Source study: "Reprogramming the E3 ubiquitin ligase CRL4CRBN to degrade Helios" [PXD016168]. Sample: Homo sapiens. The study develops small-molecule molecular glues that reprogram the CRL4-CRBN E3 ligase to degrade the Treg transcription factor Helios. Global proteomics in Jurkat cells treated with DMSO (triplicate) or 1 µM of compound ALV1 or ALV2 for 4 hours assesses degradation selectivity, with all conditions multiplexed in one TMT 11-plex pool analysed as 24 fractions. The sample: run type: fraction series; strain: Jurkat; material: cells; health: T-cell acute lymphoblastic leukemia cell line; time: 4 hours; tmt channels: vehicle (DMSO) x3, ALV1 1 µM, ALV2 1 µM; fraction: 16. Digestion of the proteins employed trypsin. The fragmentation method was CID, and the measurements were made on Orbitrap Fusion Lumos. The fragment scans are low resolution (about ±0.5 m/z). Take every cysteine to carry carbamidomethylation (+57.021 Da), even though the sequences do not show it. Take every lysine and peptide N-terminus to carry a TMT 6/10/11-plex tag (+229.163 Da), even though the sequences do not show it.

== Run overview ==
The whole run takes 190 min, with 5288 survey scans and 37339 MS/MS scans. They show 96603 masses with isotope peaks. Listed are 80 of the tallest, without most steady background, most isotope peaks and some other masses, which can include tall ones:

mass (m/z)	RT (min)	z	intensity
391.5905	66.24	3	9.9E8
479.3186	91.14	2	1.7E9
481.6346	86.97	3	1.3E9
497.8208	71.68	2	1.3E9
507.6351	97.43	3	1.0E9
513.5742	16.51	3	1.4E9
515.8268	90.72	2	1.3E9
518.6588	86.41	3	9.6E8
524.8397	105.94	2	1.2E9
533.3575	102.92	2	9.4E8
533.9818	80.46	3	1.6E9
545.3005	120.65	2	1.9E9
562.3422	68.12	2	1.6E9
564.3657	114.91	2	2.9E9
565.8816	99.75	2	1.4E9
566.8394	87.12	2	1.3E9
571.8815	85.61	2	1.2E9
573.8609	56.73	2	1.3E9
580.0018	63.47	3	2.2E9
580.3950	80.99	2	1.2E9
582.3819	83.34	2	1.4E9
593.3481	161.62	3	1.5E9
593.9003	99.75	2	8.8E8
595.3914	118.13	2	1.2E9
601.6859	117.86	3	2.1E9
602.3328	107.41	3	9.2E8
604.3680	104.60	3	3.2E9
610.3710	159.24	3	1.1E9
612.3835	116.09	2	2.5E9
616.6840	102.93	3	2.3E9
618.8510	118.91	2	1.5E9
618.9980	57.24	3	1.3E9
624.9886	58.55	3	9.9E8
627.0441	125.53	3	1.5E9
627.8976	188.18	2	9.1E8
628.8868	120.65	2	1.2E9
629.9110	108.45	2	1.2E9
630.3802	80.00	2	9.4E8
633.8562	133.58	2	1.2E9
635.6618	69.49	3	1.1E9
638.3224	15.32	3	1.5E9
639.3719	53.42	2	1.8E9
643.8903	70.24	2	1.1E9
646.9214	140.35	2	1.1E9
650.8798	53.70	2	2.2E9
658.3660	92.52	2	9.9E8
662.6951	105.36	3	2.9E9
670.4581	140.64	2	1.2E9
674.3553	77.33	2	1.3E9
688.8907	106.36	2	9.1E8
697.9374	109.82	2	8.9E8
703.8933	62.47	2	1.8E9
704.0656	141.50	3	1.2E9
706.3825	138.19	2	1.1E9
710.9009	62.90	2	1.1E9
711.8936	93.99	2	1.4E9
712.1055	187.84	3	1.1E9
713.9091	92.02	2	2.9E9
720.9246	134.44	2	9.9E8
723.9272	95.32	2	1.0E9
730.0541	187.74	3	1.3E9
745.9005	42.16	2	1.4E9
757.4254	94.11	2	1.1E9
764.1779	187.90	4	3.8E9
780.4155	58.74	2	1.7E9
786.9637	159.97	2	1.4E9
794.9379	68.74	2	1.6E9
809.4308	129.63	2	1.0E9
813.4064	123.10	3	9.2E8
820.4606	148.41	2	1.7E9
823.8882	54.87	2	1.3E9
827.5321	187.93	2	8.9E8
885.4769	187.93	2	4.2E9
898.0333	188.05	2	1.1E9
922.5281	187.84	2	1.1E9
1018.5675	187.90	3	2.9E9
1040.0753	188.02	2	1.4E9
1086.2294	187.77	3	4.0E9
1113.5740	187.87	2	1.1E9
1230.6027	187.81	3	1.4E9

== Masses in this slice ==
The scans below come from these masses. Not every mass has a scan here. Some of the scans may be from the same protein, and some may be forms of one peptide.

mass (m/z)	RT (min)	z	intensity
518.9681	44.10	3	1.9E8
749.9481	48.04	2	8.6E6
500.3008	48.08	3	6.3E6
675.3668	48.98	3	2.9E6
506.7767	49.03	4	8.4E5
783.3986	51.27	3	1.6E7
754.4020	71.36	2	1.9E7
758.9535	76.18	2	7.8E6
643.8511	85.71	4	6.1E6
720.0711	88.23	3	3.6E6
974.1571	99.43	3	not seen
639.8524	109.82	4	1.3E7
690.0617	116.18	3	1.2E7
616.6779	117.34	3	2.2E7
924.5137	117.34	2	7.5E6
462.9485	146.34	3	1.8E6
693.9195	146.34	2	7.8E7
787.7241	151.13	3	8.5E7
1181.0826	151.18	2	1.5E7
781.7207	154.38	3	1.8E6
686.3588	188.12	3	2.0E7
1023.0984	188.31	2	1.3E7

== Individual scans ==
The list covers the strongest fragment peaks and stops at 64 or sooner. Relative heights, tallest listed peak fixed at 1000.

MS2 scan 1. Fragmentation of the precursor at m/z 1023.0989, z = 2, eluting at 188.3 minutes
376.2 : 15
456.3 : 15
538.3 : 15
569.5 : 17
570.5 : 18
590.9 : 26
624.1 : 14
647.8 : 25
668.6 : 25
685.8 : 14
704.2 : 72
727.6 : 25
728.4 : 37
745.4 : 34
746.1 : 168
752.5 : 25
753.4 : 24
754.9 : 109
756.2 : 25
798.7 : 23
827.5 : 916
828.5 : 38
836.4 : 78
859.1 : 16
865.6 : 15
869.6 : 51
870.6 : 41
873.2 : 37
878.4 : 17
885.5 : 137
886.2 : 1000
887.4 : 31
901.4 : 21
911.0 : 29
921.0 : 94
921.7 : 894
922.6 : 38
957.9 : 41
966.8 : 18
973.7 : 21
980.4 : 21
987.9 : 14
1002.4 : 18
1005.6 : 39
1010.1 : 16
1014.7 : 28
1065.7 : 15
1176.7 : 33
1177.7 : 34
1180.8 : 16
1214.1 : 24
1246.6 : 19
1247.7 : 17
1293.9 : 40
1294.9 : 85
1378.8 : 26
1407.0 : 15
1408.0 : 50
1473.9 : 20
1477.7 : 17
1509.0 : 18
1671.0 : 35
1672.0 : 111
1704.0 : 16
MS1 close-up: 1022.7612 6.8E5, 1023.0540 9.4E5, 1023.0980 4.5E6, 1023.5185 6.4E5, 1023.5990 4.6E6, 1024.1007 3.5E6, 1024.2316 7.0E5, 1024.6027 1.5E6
Matches:
1. LLIVSNPVDILTYVAW (prob. 75%)
2. LIIVSNPVDILTYVAW (prob. 15%)
I/L variants: identical fragment masses.
Peak identities, taking the likeliest candidate: y4 = 538.3, b4 = 668.6, a5 = 727.6, y6 = 752.5, b6 = 869.6, y8 = 980.4, b8 = 1065.7, y10 = 1176.7, b10 = 1293.9, a11 = 1378.8, b13 = 1671.0

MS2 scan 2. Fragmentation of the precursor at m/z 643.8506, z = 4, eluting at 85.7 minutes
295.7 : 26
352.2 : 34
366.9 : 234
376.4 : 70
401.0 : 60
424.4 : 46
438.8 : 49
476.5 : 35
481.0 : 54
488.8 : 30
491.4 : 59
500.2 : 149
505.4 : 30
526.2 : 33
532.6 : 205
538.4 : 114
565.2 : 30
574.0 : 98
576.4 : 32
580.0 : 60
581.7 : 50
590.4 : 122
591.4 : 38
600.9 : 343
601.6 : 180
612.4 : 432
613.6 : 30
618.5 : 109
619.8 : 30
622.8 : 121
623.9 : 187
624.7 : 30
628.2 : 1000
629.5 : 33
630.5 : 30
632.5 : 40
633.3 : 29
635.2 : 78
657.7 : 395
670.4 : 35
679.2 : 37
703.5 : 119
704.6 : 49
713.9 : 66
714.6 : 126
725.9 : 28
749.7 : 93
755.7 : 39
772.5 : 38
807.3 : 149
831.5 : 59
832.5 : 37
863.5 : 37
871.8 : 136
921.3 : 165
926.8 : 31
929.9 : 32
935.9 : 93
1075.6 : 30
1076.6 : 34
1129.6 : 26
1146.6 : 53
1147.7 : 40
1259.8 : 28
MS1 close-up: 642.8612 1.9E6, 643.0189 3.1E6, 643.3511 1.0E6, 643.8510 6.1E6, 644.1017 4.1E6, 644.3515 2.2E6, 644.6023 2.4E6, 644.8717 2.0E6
Matches:
1. NM[Oxidation]VLQEDAILHSEDSLRK (prob. 99%)
Peak identities: y4 2+ = 366.9, y1 = 376.4, b2 = 491.4, y11 3+ = 500.2, y2 or y7 2+ = 532.6, y12 3+ or b7 2+ = 538.4, b8 2+ = 574.0, b3 = 590.4, b3 M+1 = 591.4, y8 2+ = 600.9, y9 2+ = 657.7, b4 = 703.5, b4 M+1 = 704.6, y11 2+ = 749.7, b11 2+ = 755.7, y12 2+ = 807.3, b5 = 831.5, b5 M+1 = 832.5, y13 2+ = 871.8, b14 2+ = 921.3, y14 2+ = 935.9, b7 = 1075.6, b8-NH3 = 1129.6, b8 = 1146.6, b8 M+1 = 1147.7, b9 = 1259.8

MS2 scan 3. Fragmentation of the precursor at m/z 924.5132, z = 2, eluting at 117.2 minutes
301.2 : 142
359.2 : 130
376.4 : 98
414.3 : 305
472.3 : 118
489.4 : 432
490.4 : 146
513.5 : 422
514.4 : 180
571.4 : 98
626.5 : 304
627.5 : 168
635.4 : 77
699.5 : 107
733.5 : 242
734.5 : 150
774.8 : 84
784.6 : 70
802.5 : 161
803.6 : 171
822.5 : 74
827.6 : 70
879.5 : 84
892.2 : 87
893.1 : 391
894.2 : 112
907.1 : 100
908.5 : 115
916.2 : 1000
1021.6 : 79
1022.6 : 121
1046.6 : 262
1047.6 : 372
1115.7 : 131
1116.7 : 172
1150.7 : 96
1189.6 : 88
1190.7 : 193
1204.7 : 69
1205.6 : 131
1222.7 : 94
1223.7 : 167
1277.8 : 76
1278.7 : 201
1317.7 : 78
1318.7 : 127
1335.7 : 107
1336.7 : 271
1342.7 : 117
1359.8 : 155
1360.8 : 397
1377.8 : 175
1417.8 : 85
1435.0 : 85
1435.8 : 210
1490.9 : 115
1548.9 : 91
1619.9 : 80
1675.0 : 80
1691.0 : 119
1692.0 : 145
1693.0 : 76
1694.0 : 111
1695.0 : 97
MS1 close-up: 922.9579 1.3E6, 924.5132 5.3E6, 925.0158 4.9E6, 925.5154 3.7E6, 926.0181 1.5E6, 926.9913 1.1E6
Matches:
1. EIVQQSLSVGNFAAR (prob. 99%)
Peak identities: b1 = 359.2, b2 = 472.3, b3 = 571.4, y6 = 635.4, b4 = 699.5, b5 = 827.6, y10 = 1021.6, y12 = 1277.8, y13-NH3 = 1359.8

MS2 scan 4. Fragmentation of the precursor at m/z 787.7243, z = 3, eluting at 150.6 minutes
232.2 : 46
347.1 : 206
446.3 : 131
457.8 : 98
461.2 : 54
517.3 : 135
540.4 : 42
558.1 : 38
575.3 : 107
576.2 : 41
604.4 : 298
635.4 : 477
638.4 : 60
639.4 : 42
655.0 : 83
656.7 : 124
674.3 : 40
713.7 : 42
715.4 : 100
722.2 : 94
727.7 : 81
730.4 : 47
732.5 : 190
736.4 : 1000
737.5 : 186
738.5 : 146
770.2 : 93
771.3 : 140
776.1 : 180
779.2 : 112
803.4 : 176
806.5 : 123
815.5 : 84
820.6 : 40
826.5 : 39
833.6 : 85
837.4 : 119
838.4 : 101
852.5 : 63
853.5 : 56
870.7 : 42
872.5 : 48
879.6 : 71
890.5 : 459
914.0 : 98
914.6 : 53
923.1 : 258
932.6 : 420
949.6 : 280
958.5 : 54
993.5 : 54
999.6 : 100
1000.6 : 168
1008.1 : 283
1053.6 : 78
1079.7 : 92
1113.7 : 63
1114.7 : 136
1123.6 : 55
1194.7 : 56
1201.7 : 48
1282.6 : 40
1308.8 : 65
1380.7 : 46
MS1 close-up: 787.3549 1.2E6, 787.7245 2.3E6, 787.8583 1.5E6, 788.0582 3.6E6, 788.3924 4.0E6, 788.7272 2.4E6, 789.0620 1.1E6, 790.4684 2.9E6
Matches:
1. EYIPTVFDNYSAQSAVDGR (prob. 99%)
Peak identities: y2 = 232.2, y3 = 347.1, y4 = 446.3, y5 = 517.3, b7 2+ = 540.4, y11-H2O 2+ = 575.3, y6 = 604.4, b3 = 635.4, b9 2+ = 655.0, y13 2+ or y7-NH3 = 715.4, b10-H2O 2+ = 727.7, y7 or b4 = 732.5, b10 2+ = 736.4, y8 = 803.4, b12-H2O 2+ or y15-H2O 2+ = 806.5, b5 = 833.6, b13-H2O 2+ = 870.7, y9-H2O = 872.5, b13 2+ = 879.6, y9 = 890.5, b14-H2O 2+ = 914.0, b14 2+ = 923.1, b6 = 932.6, b15-H2O 2+ = 949.6, b15 2+ = 958.5, b16 2+ = 1008.1, y10 = 1053.6, b7 = 1079.7, b8 = 1194.7, y12 = 1282.6, b9 = 1308.8

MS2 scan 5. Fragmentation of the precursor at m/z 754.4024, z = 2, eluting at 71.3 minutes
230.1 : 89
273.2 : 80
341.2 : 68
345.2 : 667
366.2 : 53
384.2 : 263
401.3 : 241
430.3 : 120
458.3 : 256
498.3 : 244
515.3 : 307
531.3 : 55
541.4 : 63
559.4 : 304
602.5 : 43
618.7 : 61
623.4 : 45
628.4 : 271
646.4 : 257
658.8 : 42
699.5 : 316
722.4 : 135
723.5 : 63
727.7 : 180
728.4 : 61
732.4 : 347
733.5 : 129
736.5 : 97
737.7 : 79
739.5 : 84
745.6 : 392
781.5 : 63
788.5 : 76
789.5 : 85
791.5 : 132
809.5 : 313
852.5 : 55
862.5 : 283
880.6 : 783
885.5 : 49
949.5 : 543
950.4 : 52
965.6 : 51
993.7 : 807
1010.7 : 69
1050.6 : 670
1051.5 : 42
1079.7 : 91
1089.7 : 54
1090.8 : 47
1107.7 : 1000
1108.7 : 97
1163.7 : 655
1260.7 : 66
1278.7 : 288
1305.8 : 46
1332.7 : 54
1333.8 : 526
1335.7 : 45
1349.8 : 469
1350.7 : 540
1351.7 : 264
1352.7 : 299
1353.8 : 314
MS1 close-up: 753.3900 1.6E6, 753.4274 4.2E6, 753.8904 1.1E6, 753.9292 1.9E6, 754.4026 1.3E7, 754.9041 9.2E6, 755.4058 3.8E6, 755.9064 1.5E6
Matches:
1. DLTSYAINPER (prob. 99%)
Peak identities: b1 = 345.2, y3-NH3 = 384.2, y3 = 401.3, a2 = 430.3, b2 = 458.3, y4-NH3 = 498.3, y4 = 515.3, a3 = 531.3, b3-H2O = 541.4, b3 = 559.4, y5 or b4-H2O = 628.4, b4 = 646.4, y6 = 699.5, parent-H2O 2+ = 745.6, a5 = 781.5, b5-H2O = 791.5, b5 = 809.5, a6 = 852.5, y7 = 862.5, b6 = 880.6, y8 = 949.5, y8 M+1 = 950.4, a7 = 965.6, b7 = 993.7, y9 = 1050.6, y9 M+1 = 1051.5, a8 = 1079.7, b8-H2O = 1089.7, b8 = 1107.7, b8 M+1 = 1108.7, y10 = 1163.7, a10 = 1305.8, b10 = 1333.8

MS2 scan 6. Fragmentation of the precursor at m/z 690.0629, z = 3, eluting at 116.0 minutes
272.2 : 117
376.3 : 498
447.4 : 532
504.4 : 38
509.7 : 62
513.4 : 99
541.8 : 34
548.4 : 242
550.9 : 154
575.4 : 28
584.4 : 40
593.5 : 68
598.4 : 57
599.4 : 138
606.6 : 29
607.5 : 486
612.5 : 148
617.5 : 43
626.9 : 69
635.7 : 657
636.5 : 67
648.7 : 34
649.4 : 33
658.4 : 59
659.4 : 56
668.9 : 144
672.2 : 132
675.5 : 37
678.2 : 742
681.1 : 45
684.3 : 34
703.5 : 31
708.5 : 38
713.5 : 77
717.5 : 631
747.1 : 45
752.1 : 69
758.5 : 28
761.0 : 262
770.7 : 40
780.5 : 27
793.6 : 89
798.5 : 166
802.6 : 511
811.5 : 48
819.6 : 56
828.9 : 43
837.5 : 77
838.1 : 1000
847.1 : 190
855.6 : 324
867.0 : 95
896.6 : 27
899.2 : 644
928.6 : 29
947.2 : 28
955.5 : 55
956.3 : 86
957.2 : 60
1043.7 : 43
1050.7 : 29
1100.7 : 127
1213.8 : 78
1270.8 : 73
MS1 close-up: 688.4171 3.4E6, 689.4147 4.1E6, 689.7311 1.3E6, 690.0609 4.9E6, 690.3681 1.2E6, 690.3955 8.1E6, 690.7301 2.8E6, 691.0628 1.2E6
Matches:
1. VAIVTGGTDGIGYSTAK (prob. 99%)
Peak identities: y1 = 376.3, y2 = 447.4, b3 or y8 2+ = 513.4, y3 = 548.4, b10 2+ = 550.9, b11-H2O 2+ = 598.4, b11 2+ = 607.5, b4 = 612.5, y4-H2O = 617.5, b12-H2O 2+ = 626.9, b12 2+ or y4 = 635.7, y12 2+ = 678.2, b13-H2O 2+ = 708.5, b5 = 713.5, b13 2+ = 717.5, b14-H2O 2+ = 752.1, b14 2+ = 761.0, b6 = 770.7, y5-H2O = 780.5, y5 = 798.5, b15-H2O 2+ = 802.6, b15 2+ = 811.5, y6-H2O = 837.5, b16-H2O 2+ = 838.1, b16 2+ = 847.1, y6 = 855.6, b8 = 928.6, b9 = 1043.7, b10 = 1100.7, b11 = 1213.8, b12 = 1270.8

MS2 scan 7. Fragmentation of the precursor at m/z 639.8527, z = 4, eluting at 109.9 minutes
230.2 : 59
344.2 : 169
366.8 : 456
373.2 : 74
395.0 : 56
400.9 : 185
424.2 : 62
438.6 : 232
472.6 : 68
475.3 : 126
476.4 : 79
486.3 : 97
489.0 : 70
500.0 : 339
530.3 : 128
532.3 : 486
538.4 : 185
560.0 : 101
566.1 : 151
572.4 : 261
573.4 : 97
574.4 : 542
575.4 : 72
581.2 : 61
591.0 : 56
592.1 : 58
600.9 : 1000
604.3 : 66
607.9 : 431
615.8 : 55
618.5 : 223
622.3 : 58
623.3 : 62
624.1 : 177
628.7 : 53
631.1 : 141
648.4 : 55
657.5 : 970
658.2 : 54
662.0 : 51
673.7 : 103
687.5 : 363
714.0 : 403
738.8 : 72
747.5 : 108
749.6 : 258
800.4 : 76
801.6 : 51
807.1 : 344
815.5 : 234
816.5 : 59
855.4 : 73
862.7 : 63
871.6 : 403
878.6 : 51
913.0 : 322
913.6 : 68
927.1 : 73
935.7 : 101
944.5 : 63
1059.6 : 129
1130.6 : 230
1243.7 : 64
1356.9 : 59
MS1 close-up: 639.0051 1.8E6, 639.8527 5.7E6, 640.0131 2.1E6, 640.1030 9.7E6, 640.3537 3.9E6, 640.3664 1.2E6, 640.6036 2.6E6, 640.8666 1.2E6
Against scan 2, this peptide measures about 15.99 Da lighter. The peaks in common include scan 2's y4 2+, y8 2+, y9 2+, y11 2+, y11 3+, y12 2+, y13 2+ and y14 2+. Moved by the same mass: that scan's b2 to 475.3, b3 to 574.4, b4 to 687.5, b5 to 815.5, b7 to 1059.6.
Matches:
1. NMVLQEDAILHSEDSLRK (prob. 99%)
Peak identities: b1 = 344.2, y4 2+ = 366.8, y5 2+ = 424.2, y9 3+ = 438.6, b2 = 475.3, y6 2+ = 489.0, y11 3+ = 500.0, b7 2+ = 530.3, y2 = 532.3, y12 3+ = 538.4, b3 = 574.4, b3 M+1 = 575.4, y8 2+ = 600.9, b9 2+ = 622.3, y14 3+ = 624.1, y9-H2O 2+ = 648.4, y9 2+ = 657.5, b4 = 687.5, y10 2+ = 714.0, b11 2+ = 747.5, y11 2+ = 749.6, y12 2+ = 807.1, b5 = 815.5, b5 M+1 = 816.5, b13 2+ = 855.4, y13-H2O 2+ = 862.7, y13 2+ = 871.6, b14 2+ = 913.0, y14 2+ = 935.7, b6 = 944.5, b7 = 1059.6, b8 = 1130.6, b9 = 1243.7, b10 = 1356.9

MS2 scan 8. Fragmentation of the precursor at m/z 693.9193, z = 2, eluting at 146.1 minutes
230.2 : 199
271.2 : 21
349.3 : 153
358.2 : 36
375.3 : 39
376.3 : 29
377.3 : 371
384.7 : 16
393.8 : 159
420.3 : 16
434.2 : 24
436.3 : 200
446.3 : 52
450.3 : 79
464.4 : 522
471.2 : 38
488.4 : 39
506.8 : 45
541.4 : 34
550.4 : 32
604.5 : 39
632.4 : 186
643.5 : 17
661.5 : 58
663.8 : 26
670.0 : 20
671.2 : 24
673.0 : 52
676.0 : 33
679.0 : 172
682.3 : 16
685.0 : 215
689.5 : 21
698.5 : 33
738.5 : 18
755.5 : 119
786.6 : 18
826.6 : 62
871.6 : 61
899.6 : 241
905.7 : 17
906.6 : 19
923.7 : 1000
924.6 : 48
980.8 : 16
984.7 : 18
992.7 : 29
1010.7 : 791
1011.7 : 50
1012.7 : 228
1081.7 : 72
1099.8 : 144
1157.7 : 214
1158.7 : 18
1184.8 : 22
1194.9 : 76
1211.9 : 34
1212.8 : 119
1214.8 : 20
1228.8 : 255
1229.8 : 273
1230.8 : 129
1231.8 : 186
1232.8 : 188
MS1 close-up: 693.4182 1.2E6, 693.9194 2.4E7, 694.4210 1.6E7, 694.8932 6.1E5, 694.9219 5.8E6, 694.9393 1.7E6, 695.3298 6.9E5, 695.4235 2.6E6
Matches:
1. FSPAGPILSIR (prob. 99%)
Peak identities: y2-NH3 = 271.2, a1 = 349.3, y3-NH3 = 358.2, y3 = 375.3, b1 = 377.3, a2 = 436.3, b2-H2O = 446.3, b2 = 464.4, y4 = 488.4, a4 = 604.5, b4 = 632.4, a5 = 661.5, parent-H2O 2+ = 685.0, b5 = 689.5, y6 = 698.5, y7 = 755.5, b6 = 786.6, y8 = 826.6, a7 = 871.6, b7 = 899.6, y9-H2O = 905.7, y9 = 923.7, y9 M+1 = 924.6, y10-H2O = 992.7, y10 = 1010.7, y10 M+1 = 1011.7, b8 = 1012.7, b9-H2O = 1081.7, b9 = 1099.8, a10 = 1184.8, b10-H2O = 1194.9, b10 = 1212.8

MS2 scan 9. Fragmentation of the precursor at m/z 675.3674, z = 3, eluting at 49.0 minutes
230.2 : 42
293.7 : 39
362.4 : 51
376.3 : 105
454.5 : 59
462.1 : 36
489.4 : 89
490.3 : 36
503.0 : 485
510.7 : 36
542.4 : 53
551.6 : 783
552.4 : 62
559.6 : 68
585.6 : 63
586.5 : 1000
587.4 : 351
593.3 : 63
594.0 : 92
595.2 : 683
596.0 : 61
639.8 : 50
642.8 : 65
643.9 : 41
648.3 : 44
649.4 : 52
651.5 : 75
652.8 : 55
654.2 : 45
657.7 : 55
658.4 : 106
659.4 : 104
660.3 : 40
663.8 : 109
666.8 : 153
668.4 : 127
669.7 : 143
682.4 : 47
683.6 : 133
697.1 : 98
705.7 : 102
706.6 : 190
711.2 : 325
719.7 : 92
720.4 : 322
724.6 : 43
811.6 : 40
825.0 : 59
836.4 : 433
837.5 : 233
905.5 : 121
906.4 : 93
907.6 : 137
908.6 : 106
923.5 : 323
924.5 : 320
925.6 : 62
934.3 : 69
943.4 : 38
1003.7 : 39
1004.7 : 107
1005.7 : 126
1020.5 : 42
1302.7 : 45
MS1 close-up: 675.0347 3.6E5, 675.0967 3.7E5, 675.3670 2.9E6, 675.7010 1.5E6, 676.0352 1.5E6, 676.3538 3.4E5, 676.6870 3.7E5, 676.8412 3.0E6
Matches:
1. FSEQDSPPPSHPLK (prob. 99%)
Peak identities: y3 2+ = 293.7, y1 = 376.3, y6 2+ = 454.5, y2 = 489.4, y2 M+1 = 490.3, y7 2+ = 503.0, b7 2+ = 510.7, y8-H2O 2+ = 542.4, y8 2+ = 551.6, y3 = 586.5, y3 M+1 = 587.4, b3 = 593.3, y9 2+ = 595.2, b10 2+ = 651.5, parent-H2O 3+ = 669.7, y4-NH3 = 706.6, b11 2+ = 719.7, b5 = 836.4, b5 M+1 = 837.5, b6-H2O = 905.5, y6 = 907.6, b6 = 923.5, y7 = 1004.7, b7 = 1020.5

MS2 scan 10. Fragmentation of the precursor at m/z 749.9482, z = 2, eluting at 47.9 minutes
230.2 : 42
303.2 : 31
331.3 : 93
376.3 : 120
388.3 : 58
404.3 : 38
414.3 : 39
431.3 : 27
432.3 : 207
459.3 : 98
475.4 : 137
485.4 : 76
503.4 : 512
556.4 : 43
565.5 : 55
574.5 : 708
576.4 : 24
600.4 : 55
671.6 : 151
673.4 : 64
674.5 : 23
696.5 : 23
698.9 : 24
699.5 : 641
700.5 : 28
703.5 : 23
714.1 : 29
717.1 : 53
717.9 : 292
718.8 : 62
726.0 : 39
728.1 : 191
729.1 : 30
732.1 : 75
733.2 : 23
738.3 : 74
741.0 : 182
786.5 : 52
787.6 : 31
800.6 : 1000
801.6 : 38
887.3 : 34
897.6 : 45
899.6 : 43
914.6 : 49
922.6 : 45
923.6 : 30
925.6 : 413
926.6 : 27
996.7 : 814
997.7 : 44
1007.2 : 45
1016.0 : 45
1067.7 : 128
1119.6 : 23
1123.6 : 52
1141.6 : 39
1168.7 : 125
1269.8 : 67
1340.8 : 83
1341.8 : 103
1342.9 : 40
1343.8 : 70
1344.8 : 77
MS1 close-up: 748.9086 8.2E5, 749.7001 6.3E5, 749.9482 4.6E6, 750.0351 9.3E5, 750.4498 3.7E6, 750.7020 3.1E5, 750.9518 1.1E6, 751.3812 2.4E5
Matches:
1. TTAPVPEPTK (prob. 99%)
Peak identities: a1 = 303.2, b1 = 331.3, y1 = 376.3, a2 = 404.3, b2-H2O = 414.3, b2 = 432.3, a3 = 475.4, b3-H2O = 485.4, b3 = 503.4, y3-H2O = 556.4, y3 = 574.5, b4 = 600.4, a5 = 671.6, b5 = 699.5, b5 M+1 = 700.5, y4 = 703.5, parent-H2O 2+ = 741.0, y5 = 800.6, y5 M+1 = 801.6, a7 = 897.6, y6 = 899.6, b7 = 925.6, b7 M+1 = 926.6, y7 = 996.7, y7 M+1 = 997.7, y8 = 1067.7, b9 = 1123.6, y9 = 1168.7

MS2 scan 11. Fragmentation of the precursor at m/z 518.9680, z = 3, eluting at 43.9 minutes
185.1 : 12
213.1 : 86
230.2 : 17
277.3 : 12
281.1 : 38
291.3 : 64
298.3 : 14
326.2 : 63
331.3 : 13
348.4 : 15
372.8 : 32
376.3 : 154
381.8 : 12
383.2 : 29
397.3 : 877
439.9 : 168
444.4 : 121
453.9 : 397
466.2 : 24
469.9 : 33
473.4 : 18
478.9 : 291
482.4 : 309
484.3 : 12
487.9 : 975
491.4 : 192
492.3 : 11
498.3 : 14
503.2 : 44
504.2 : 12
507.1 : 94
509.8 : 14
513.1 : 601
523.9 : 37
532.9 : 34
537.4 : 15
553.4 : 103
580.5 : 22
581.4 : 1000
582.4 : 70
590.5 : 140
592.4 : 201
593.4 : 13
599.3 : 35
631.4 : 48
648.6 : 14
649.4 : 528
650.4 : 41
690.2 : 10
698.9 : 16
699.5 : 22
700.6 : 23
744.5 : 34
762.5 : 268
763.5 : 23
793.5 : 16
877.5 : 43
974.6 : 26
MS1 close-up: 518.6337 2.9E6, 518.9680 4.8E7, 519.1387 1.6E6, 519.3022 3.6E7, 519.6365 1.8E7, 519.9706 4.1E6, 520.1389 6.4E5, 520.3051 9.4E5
Matches:
1. TLHPDLGTDK (prob. 99%)
Peak identities: b3 2+ = 291.3, y5-H2O 2+ = 372.8, y1 = 376.3, b5 2+ = 397.3, b2 = 444.4, b6 2+ = 453.9, y7-H2O 2+ = 478.9, b7 2+ = 482.4, y7 2+ = 487.9, y2 = 491.4, y2 M+1 = 492.3, parent-H2O 3+ = 513.1, b8-H2O 2+ = 523.9, b8 2+ = 532.9, a3 = 553.4, b3 = 581.4, b3 M+1 = 582.4, b9 2+ = 590.5, y3 = 592.4, y3 M+1 = 593.4, y4-H2O = 631.4, y4 = 649.4, y4 M+1 = 650.4, y5-H2O = 744.5, y5 = 762.5, y5 M+1 = 763.5, b5 = 793.5, y6 = 877.5, y7 = 974.6

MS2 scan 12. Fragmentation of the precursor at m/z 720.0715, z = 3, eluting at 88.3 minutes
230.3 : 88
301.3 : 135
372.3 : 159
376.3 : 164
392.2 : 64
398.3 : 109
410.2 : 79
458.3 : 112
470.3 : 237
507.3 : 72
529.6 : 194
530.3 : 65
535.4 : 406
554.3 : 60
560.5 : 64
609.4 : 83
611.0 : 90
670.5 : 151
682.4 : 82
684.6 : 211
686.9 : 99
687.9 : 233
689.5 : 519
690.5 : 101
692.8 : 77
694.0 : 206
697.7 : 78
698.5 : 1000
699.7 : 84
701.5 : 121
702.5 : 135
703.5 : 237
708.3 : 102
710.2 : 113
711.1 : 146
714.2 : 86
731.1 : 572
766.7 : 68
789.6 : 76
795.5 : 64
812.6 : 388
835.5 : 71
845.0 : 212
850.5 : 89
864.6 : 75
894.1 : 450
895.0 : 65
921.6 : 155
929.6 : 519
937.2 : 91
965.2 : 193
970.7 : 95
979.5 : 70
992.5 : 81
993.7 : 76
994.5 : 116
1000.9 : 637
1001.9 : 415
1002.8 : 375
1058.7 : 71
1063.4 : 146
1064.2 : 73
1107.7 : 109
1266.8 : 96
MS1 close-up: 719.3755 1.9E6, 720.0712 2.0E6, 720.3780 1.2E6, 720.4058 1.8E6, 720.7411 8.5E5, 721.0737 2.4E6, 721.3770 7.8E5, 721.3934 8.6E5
Matches:
1. AAYYPPSQIAQLRPSPR[Methyl] (prob. 65%)
2. AAYYPPSQIAQLR[Methyl]PSPR (prob. 15%)
3. none of these (prob. 20%)
Same sequence; the site is what is uncertain.
Peak identities, taking the likeliest candidate: b1 = 301.3, b2 = 372.3, y4 = 470.3, a3 = 507.3, b3 = 535.4, b8 2+ = 554.3, y5-NH3 = 609.4, b9 2+ = 611.0, y12 2+ = 682.4, b4 = 698.5, b11-H2O 2+ = 701.5, parent-H2O 3+ = 714.2, y13 2+ = 731.1, b5 = 795.5, y14 2+ = 812.6, b13 2+ = 845.0, y7-NH3 = 850.5, a6 = 864.6, y16 2+ = 929.6, b15 2+ = 937.2, b7 = 979.5, b8 = 1107.7, y11 = 1266.8

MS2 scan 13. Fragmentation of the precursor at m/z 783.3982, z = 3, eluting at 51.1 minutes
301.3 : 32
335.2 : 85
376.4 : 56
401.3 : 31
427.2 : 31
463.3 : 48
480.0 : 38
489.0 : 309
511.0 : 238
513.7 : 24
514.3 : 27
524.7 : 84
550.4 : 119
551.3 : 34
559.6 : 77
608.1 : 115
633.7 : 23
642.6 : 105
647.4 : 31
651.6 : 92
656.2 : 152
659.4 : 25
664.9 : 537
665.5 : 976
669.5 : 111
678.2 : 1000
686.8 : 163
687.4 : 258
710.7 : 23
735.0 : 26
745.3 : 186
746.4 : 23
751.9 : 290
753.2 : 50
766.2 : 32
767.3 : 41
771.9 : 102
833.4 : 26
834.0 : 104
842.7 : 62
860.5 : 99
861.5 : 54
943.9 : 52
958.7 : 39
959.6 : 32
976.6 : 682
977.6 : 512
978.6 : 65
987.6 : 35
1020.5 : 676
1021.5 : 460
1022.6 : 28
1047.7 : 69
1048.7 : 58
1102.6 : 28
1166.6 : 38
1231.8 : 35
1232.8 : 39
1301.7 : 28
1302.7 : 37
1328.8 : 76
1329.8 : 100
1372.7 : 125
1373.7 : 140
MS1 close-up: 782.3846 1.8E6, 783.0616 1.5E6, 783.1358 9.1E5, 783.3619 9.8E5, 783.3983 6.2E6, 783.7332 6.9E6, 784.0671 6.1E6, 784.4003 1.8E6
Matches:
1. APSSSSNCPPSAPTLDSSK (prob. 99%)
Peak identities: b1 = 301.3, y1 = 376.4, y2 = 463.3, y7 2+ = 489.0, b8 2+ = 511.0, y8 2+ = 524.7, y3 = 550.4, y3 M+1 = 551.3, b10 2+ or y10-NH3 2+ = 608.1, b11-H2O 2+ = 642.6, y4-H2O = 647.4, b11 2+ = 651.6, b5 = 659.4, y11 2+ = 664.9, b12-H2O 2+ = 678.2, b12 2+ = 686.8, y12 2+ = 745.3, b7 = 860.5, y7-H2O = 958.7, y7 = 976.6, y7 M+1 = 977.6, b8 = 1020.5, b8 M+1 = 1021.5, y8 = 1047.7, y8 M+1 = 1048.7, y10 = 1231.8, b11 = 1301.7, y11 = 1328.8, b12 = 1372.7

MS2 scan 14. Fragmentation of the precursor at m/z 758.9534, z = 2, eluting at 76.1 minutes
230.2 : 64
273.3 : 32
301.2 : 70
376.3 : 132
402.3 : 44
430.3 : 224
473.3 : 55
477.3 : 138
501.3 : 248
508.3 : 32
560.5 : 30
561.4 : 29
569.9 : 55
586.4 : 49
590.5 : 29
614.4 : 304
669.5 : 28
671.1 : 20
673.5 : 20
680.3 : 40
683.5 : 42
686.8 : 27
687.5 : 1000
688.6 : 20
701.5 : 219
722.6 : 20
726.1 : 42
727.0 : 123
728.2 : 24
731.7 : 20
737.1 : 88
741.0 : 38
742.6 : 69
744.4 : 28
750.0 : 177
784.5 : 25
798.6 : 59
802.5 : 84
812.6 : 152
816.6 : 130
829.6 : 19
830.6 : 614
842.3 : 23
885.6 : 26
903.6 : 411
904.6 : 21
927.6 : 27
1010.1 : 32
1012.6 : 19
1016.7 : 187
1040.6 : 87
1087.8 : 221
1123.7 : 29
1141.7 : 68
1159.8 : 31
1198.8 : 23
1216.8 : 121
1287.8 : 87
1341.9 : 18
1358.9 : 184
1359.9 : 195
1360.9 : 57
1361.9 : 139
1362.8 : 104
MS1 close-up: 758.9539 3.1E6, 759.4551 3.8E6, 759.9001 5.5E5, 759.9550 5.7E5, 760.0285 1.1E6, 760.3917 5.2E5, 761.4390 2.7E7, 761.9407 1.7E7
Matches:
1. AEALSEPLTK (prob. 99%)
Peak identities: a1 = 273.3, b1 = 301.2, y1 = 376.3, a2 = 402.3, b2 = 430.3, a3 = 473.3, y2 = 477.3, b3 = 501.3, a4 = 586.4, y3 = 590.5, b4 = 614.4, y4-H2O = 669.5, a5 = 673.5, b5-H2O = 683.5, y4 = 687.5, y4 M+1 = 688.6, b5 = 701.5, parent-H2O 2+ = 750.0, y5-H2O = 798.6, a6 = 802.5, b6-H2O = 812.6, y5 = 816.6, b6 = 830.6, y6-H2O = 885.6, y6 = 903.6, y6 M+1 = 904.6, b7 = 927.6, y7 = 1016.7, b8 = 1040.6, y8 = 1087.8, b9-H2O = 1123.7, b9 = 1141.7, y9-H2O = 1198.8, y9 = 1216.8

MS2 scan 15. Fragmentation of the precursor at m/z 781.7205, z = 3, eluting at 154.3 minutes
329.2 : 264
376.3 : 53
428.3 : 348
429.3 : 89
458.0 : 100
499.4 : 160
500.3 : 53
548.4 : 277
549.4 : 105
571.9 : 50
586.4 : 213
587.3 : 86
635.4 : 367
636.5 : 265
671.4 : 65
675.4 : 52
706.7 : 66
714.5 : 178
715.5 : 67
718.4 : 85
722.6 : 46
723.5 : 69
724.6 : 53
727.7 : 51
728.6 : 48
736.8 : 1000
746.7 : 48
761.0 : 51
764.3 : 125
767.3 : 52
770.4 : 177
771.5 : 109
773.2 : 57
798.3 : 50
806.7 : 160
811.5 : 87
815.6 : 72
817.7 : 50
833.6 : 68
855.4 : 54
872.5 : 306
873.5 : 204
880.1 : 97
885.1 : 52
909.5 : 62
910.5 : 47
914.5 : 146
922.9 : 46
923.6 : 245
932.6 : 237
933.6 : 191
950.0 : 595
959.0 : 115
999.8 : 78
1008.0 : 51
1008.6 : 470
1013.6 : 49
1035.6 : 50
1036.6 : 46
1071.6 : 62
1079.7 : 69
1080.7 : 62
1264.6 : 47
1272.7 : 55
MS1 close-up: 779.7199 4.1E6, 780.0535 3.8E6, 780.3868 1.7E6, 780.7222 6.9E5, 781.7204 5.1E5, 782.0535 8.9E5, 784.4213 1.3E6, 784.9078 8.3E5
Compared with scan 4, the neutral mass is about 18.01 Da lighter. Shared peaks include scan 4's b3, b5, b6, b7, b10 2+, b14 2+ and b16 2+. Moved by the same mass: scan 4's y3 to 329.2, y4 to 428.3, y5 to 499.4, y6 to 586.4, y9 to 872.5.
Matches:
1. EYIPTVFDNYSAQSAVD[Dehydrated]GR (prob. 85%)
2. none of these (prob. 15%)
Peak identities: y3 = 329.2, y4 = 428.3, y4 M+1 = 429.3, y5 = 499.4, y5 M+1 = 500.3, y6 = 586.4, y6 M+1 = 587.3, b3 = 635.4, y7 or b4-H2O = 714.5, b10 2+ = 736.8, y15 2+ or b12-H2O 2+ = 806.7, b5 = 833.6, y9 = 872.5, y9 M+1 = 873.5, b14 2+ = 922.9, b6 = 932.6, b16 2+ = 1008.0, y10 = 1035.6, b7 = 1079.7, y12 = 1264.6

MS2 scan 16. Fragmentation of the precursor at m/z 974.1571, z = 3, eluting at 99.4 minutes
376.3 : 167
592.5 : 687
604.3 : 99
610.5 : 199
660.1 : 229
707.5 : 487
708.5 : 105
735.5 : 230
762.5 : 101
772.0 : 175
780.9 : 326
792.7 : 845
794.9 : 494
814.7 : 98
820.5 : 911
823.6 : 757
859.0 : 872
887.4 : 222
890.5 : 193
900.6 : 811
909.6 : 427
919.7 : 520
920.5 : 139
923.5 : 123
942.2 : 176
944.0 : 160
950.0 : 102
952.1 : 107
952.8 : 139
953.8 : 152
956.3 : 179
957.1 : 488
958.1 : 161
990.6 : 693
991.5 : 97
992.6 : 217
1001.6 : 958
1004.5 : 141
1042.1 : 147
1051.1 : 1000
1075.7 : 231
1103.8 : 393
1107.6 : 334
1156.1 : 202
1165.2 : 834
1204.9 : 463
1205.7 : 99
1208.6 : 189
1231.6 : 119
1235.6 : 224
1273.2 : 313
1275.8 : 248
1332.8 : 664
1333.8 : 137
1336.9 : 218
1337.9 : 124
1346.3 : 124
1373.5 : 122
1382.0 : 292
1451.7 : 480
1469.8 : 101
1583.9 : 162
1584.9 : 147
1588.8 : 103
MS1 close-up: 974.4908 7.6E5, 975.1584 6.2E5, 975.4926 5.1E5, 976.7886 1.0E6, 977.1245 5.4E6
Matches:
1. SWTSAQNACSEHGATLAVIDSEK (prob. 99%)
Peak identities: y1 = 376.3, y3 = 592.5, b3 = 604.3, y4 = 707.5, y4 M+1 = 708.5, y12 2+ = 735.5, b5 = 762.5, b12 2+ = 794.9, b13-H2O 2+ = 814.7, y5 = 820.5, b13 2+ = 823.6, b14 2+ = 859.0, b6 = 890.5, b15-H2O 2+ = 900.6, b15 2+ = 909.6, y6 = 919.7, y6 M+1 = 920.5, y15 2+ = 923.5, b16-H2O 2+ = 957.1, y7 = 990.6, y7 M+1 = 991.5, b17-H2O 2+ = 992.6, b17 2+ = 1001.6, b7 = 1004.5, b18-H2O 2+ = 1042.1, b18 2+ = 1051.1, b8 = 1075.7, y8 = 1103.8, b19 2+ = 1107.6, b20-H2O 2+ = 1156.1, b20 2+ = 1165.2, y9 = 1204.9, y9 M+1 = 1205.7, b21 2+ = 1208.6, b9 = 1235.6, b22 2+ = 1273.2, y10 = 1275.8, y11 = 1332.8, y11 M+1 = 1333.8, b11 = 1451.7, y12 = 1469.8, b12 = 1588.8

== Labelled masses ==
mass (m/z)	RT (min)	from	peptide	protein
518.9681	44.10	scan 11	TLHPDLGTDK	LDHA
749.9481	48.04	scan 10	TTAPVPEPTK	ZC3H18
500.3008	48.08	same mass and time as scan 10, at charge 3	TTAPVPEPTK	ZC3H18
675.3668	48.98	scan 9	FSEQDSPPPSHPLK	USP20
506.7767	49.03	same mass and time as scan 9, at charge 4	FSEQDSPPPSHPLK	USP20
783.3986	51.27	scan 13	APSSSSNCPPSAPTLDSSK	AFF4
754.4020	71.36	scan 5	DLTSYAINPER	BEND3
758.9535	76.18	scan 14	AEALSEPLTK	CAPN7
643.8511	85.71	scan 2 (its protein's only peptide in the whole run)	NM[Oxidation]VLQEDAILHSEDSLRK	BORCS7 (rests on one peptide)
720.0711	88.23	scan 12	AAYYPPSQIAQLRPSPR[Methyl] (uncertain)	PABPC1, if the peptide is right
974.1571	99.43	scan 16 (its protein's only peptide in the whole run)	SWTSAQNACSEHGATLAVIDSEK	CD69 (rests on one peptide)
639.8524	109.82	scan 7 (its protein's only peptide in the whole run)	NMVLQEDAILHSEDSLRK	BORCS7 (rests on one peptide)
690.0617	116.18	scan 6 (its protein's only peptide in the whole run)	VAIVTGGTDGIGYSTAK	DHRSX (rests on one peptide)
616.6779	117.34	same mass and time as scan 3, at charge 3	EIVQQSLSVGNFAAR	BEND3
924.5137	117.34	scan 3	EIVQQSLSVGNFAAR	BEND3
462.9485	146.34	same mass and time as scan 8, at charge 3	FSPAGPILSIR	PABPC1 (or a close relative)
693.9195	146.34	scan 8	FSPAGPILSIR	PABPC1 (or a close relative)
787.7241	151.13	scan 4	EYIPTVFDNYSAQSAVDGR	RHOG
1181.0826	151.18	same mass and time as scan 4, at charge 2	EYIPTVFDNYSAQSAVDGR	RHOG
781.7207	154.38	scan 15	EYIPTVFDNYSAQSAVD[Dehydrated]GR	RHOG
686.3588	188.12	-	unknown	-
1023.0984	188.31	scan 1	LLIVSNPVDILTYVAW (I or L uncertain)	LDHA (or a close relative)

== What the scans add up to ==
- Scans 1 and 11: 2 peptides of L-lactate dehydrogenase A chain (LDHA, P00338). These scans cover residues 133-148 and 213-222 of its 332 residues. 1 of the peptides could also come from a close relative.
- Scans 3 and 5: 2 peptides of BEN domain-containing protein 3 (BEND3, Q5T5X7). These scans cover residues 669-679 and 728-742 of its 828 residues.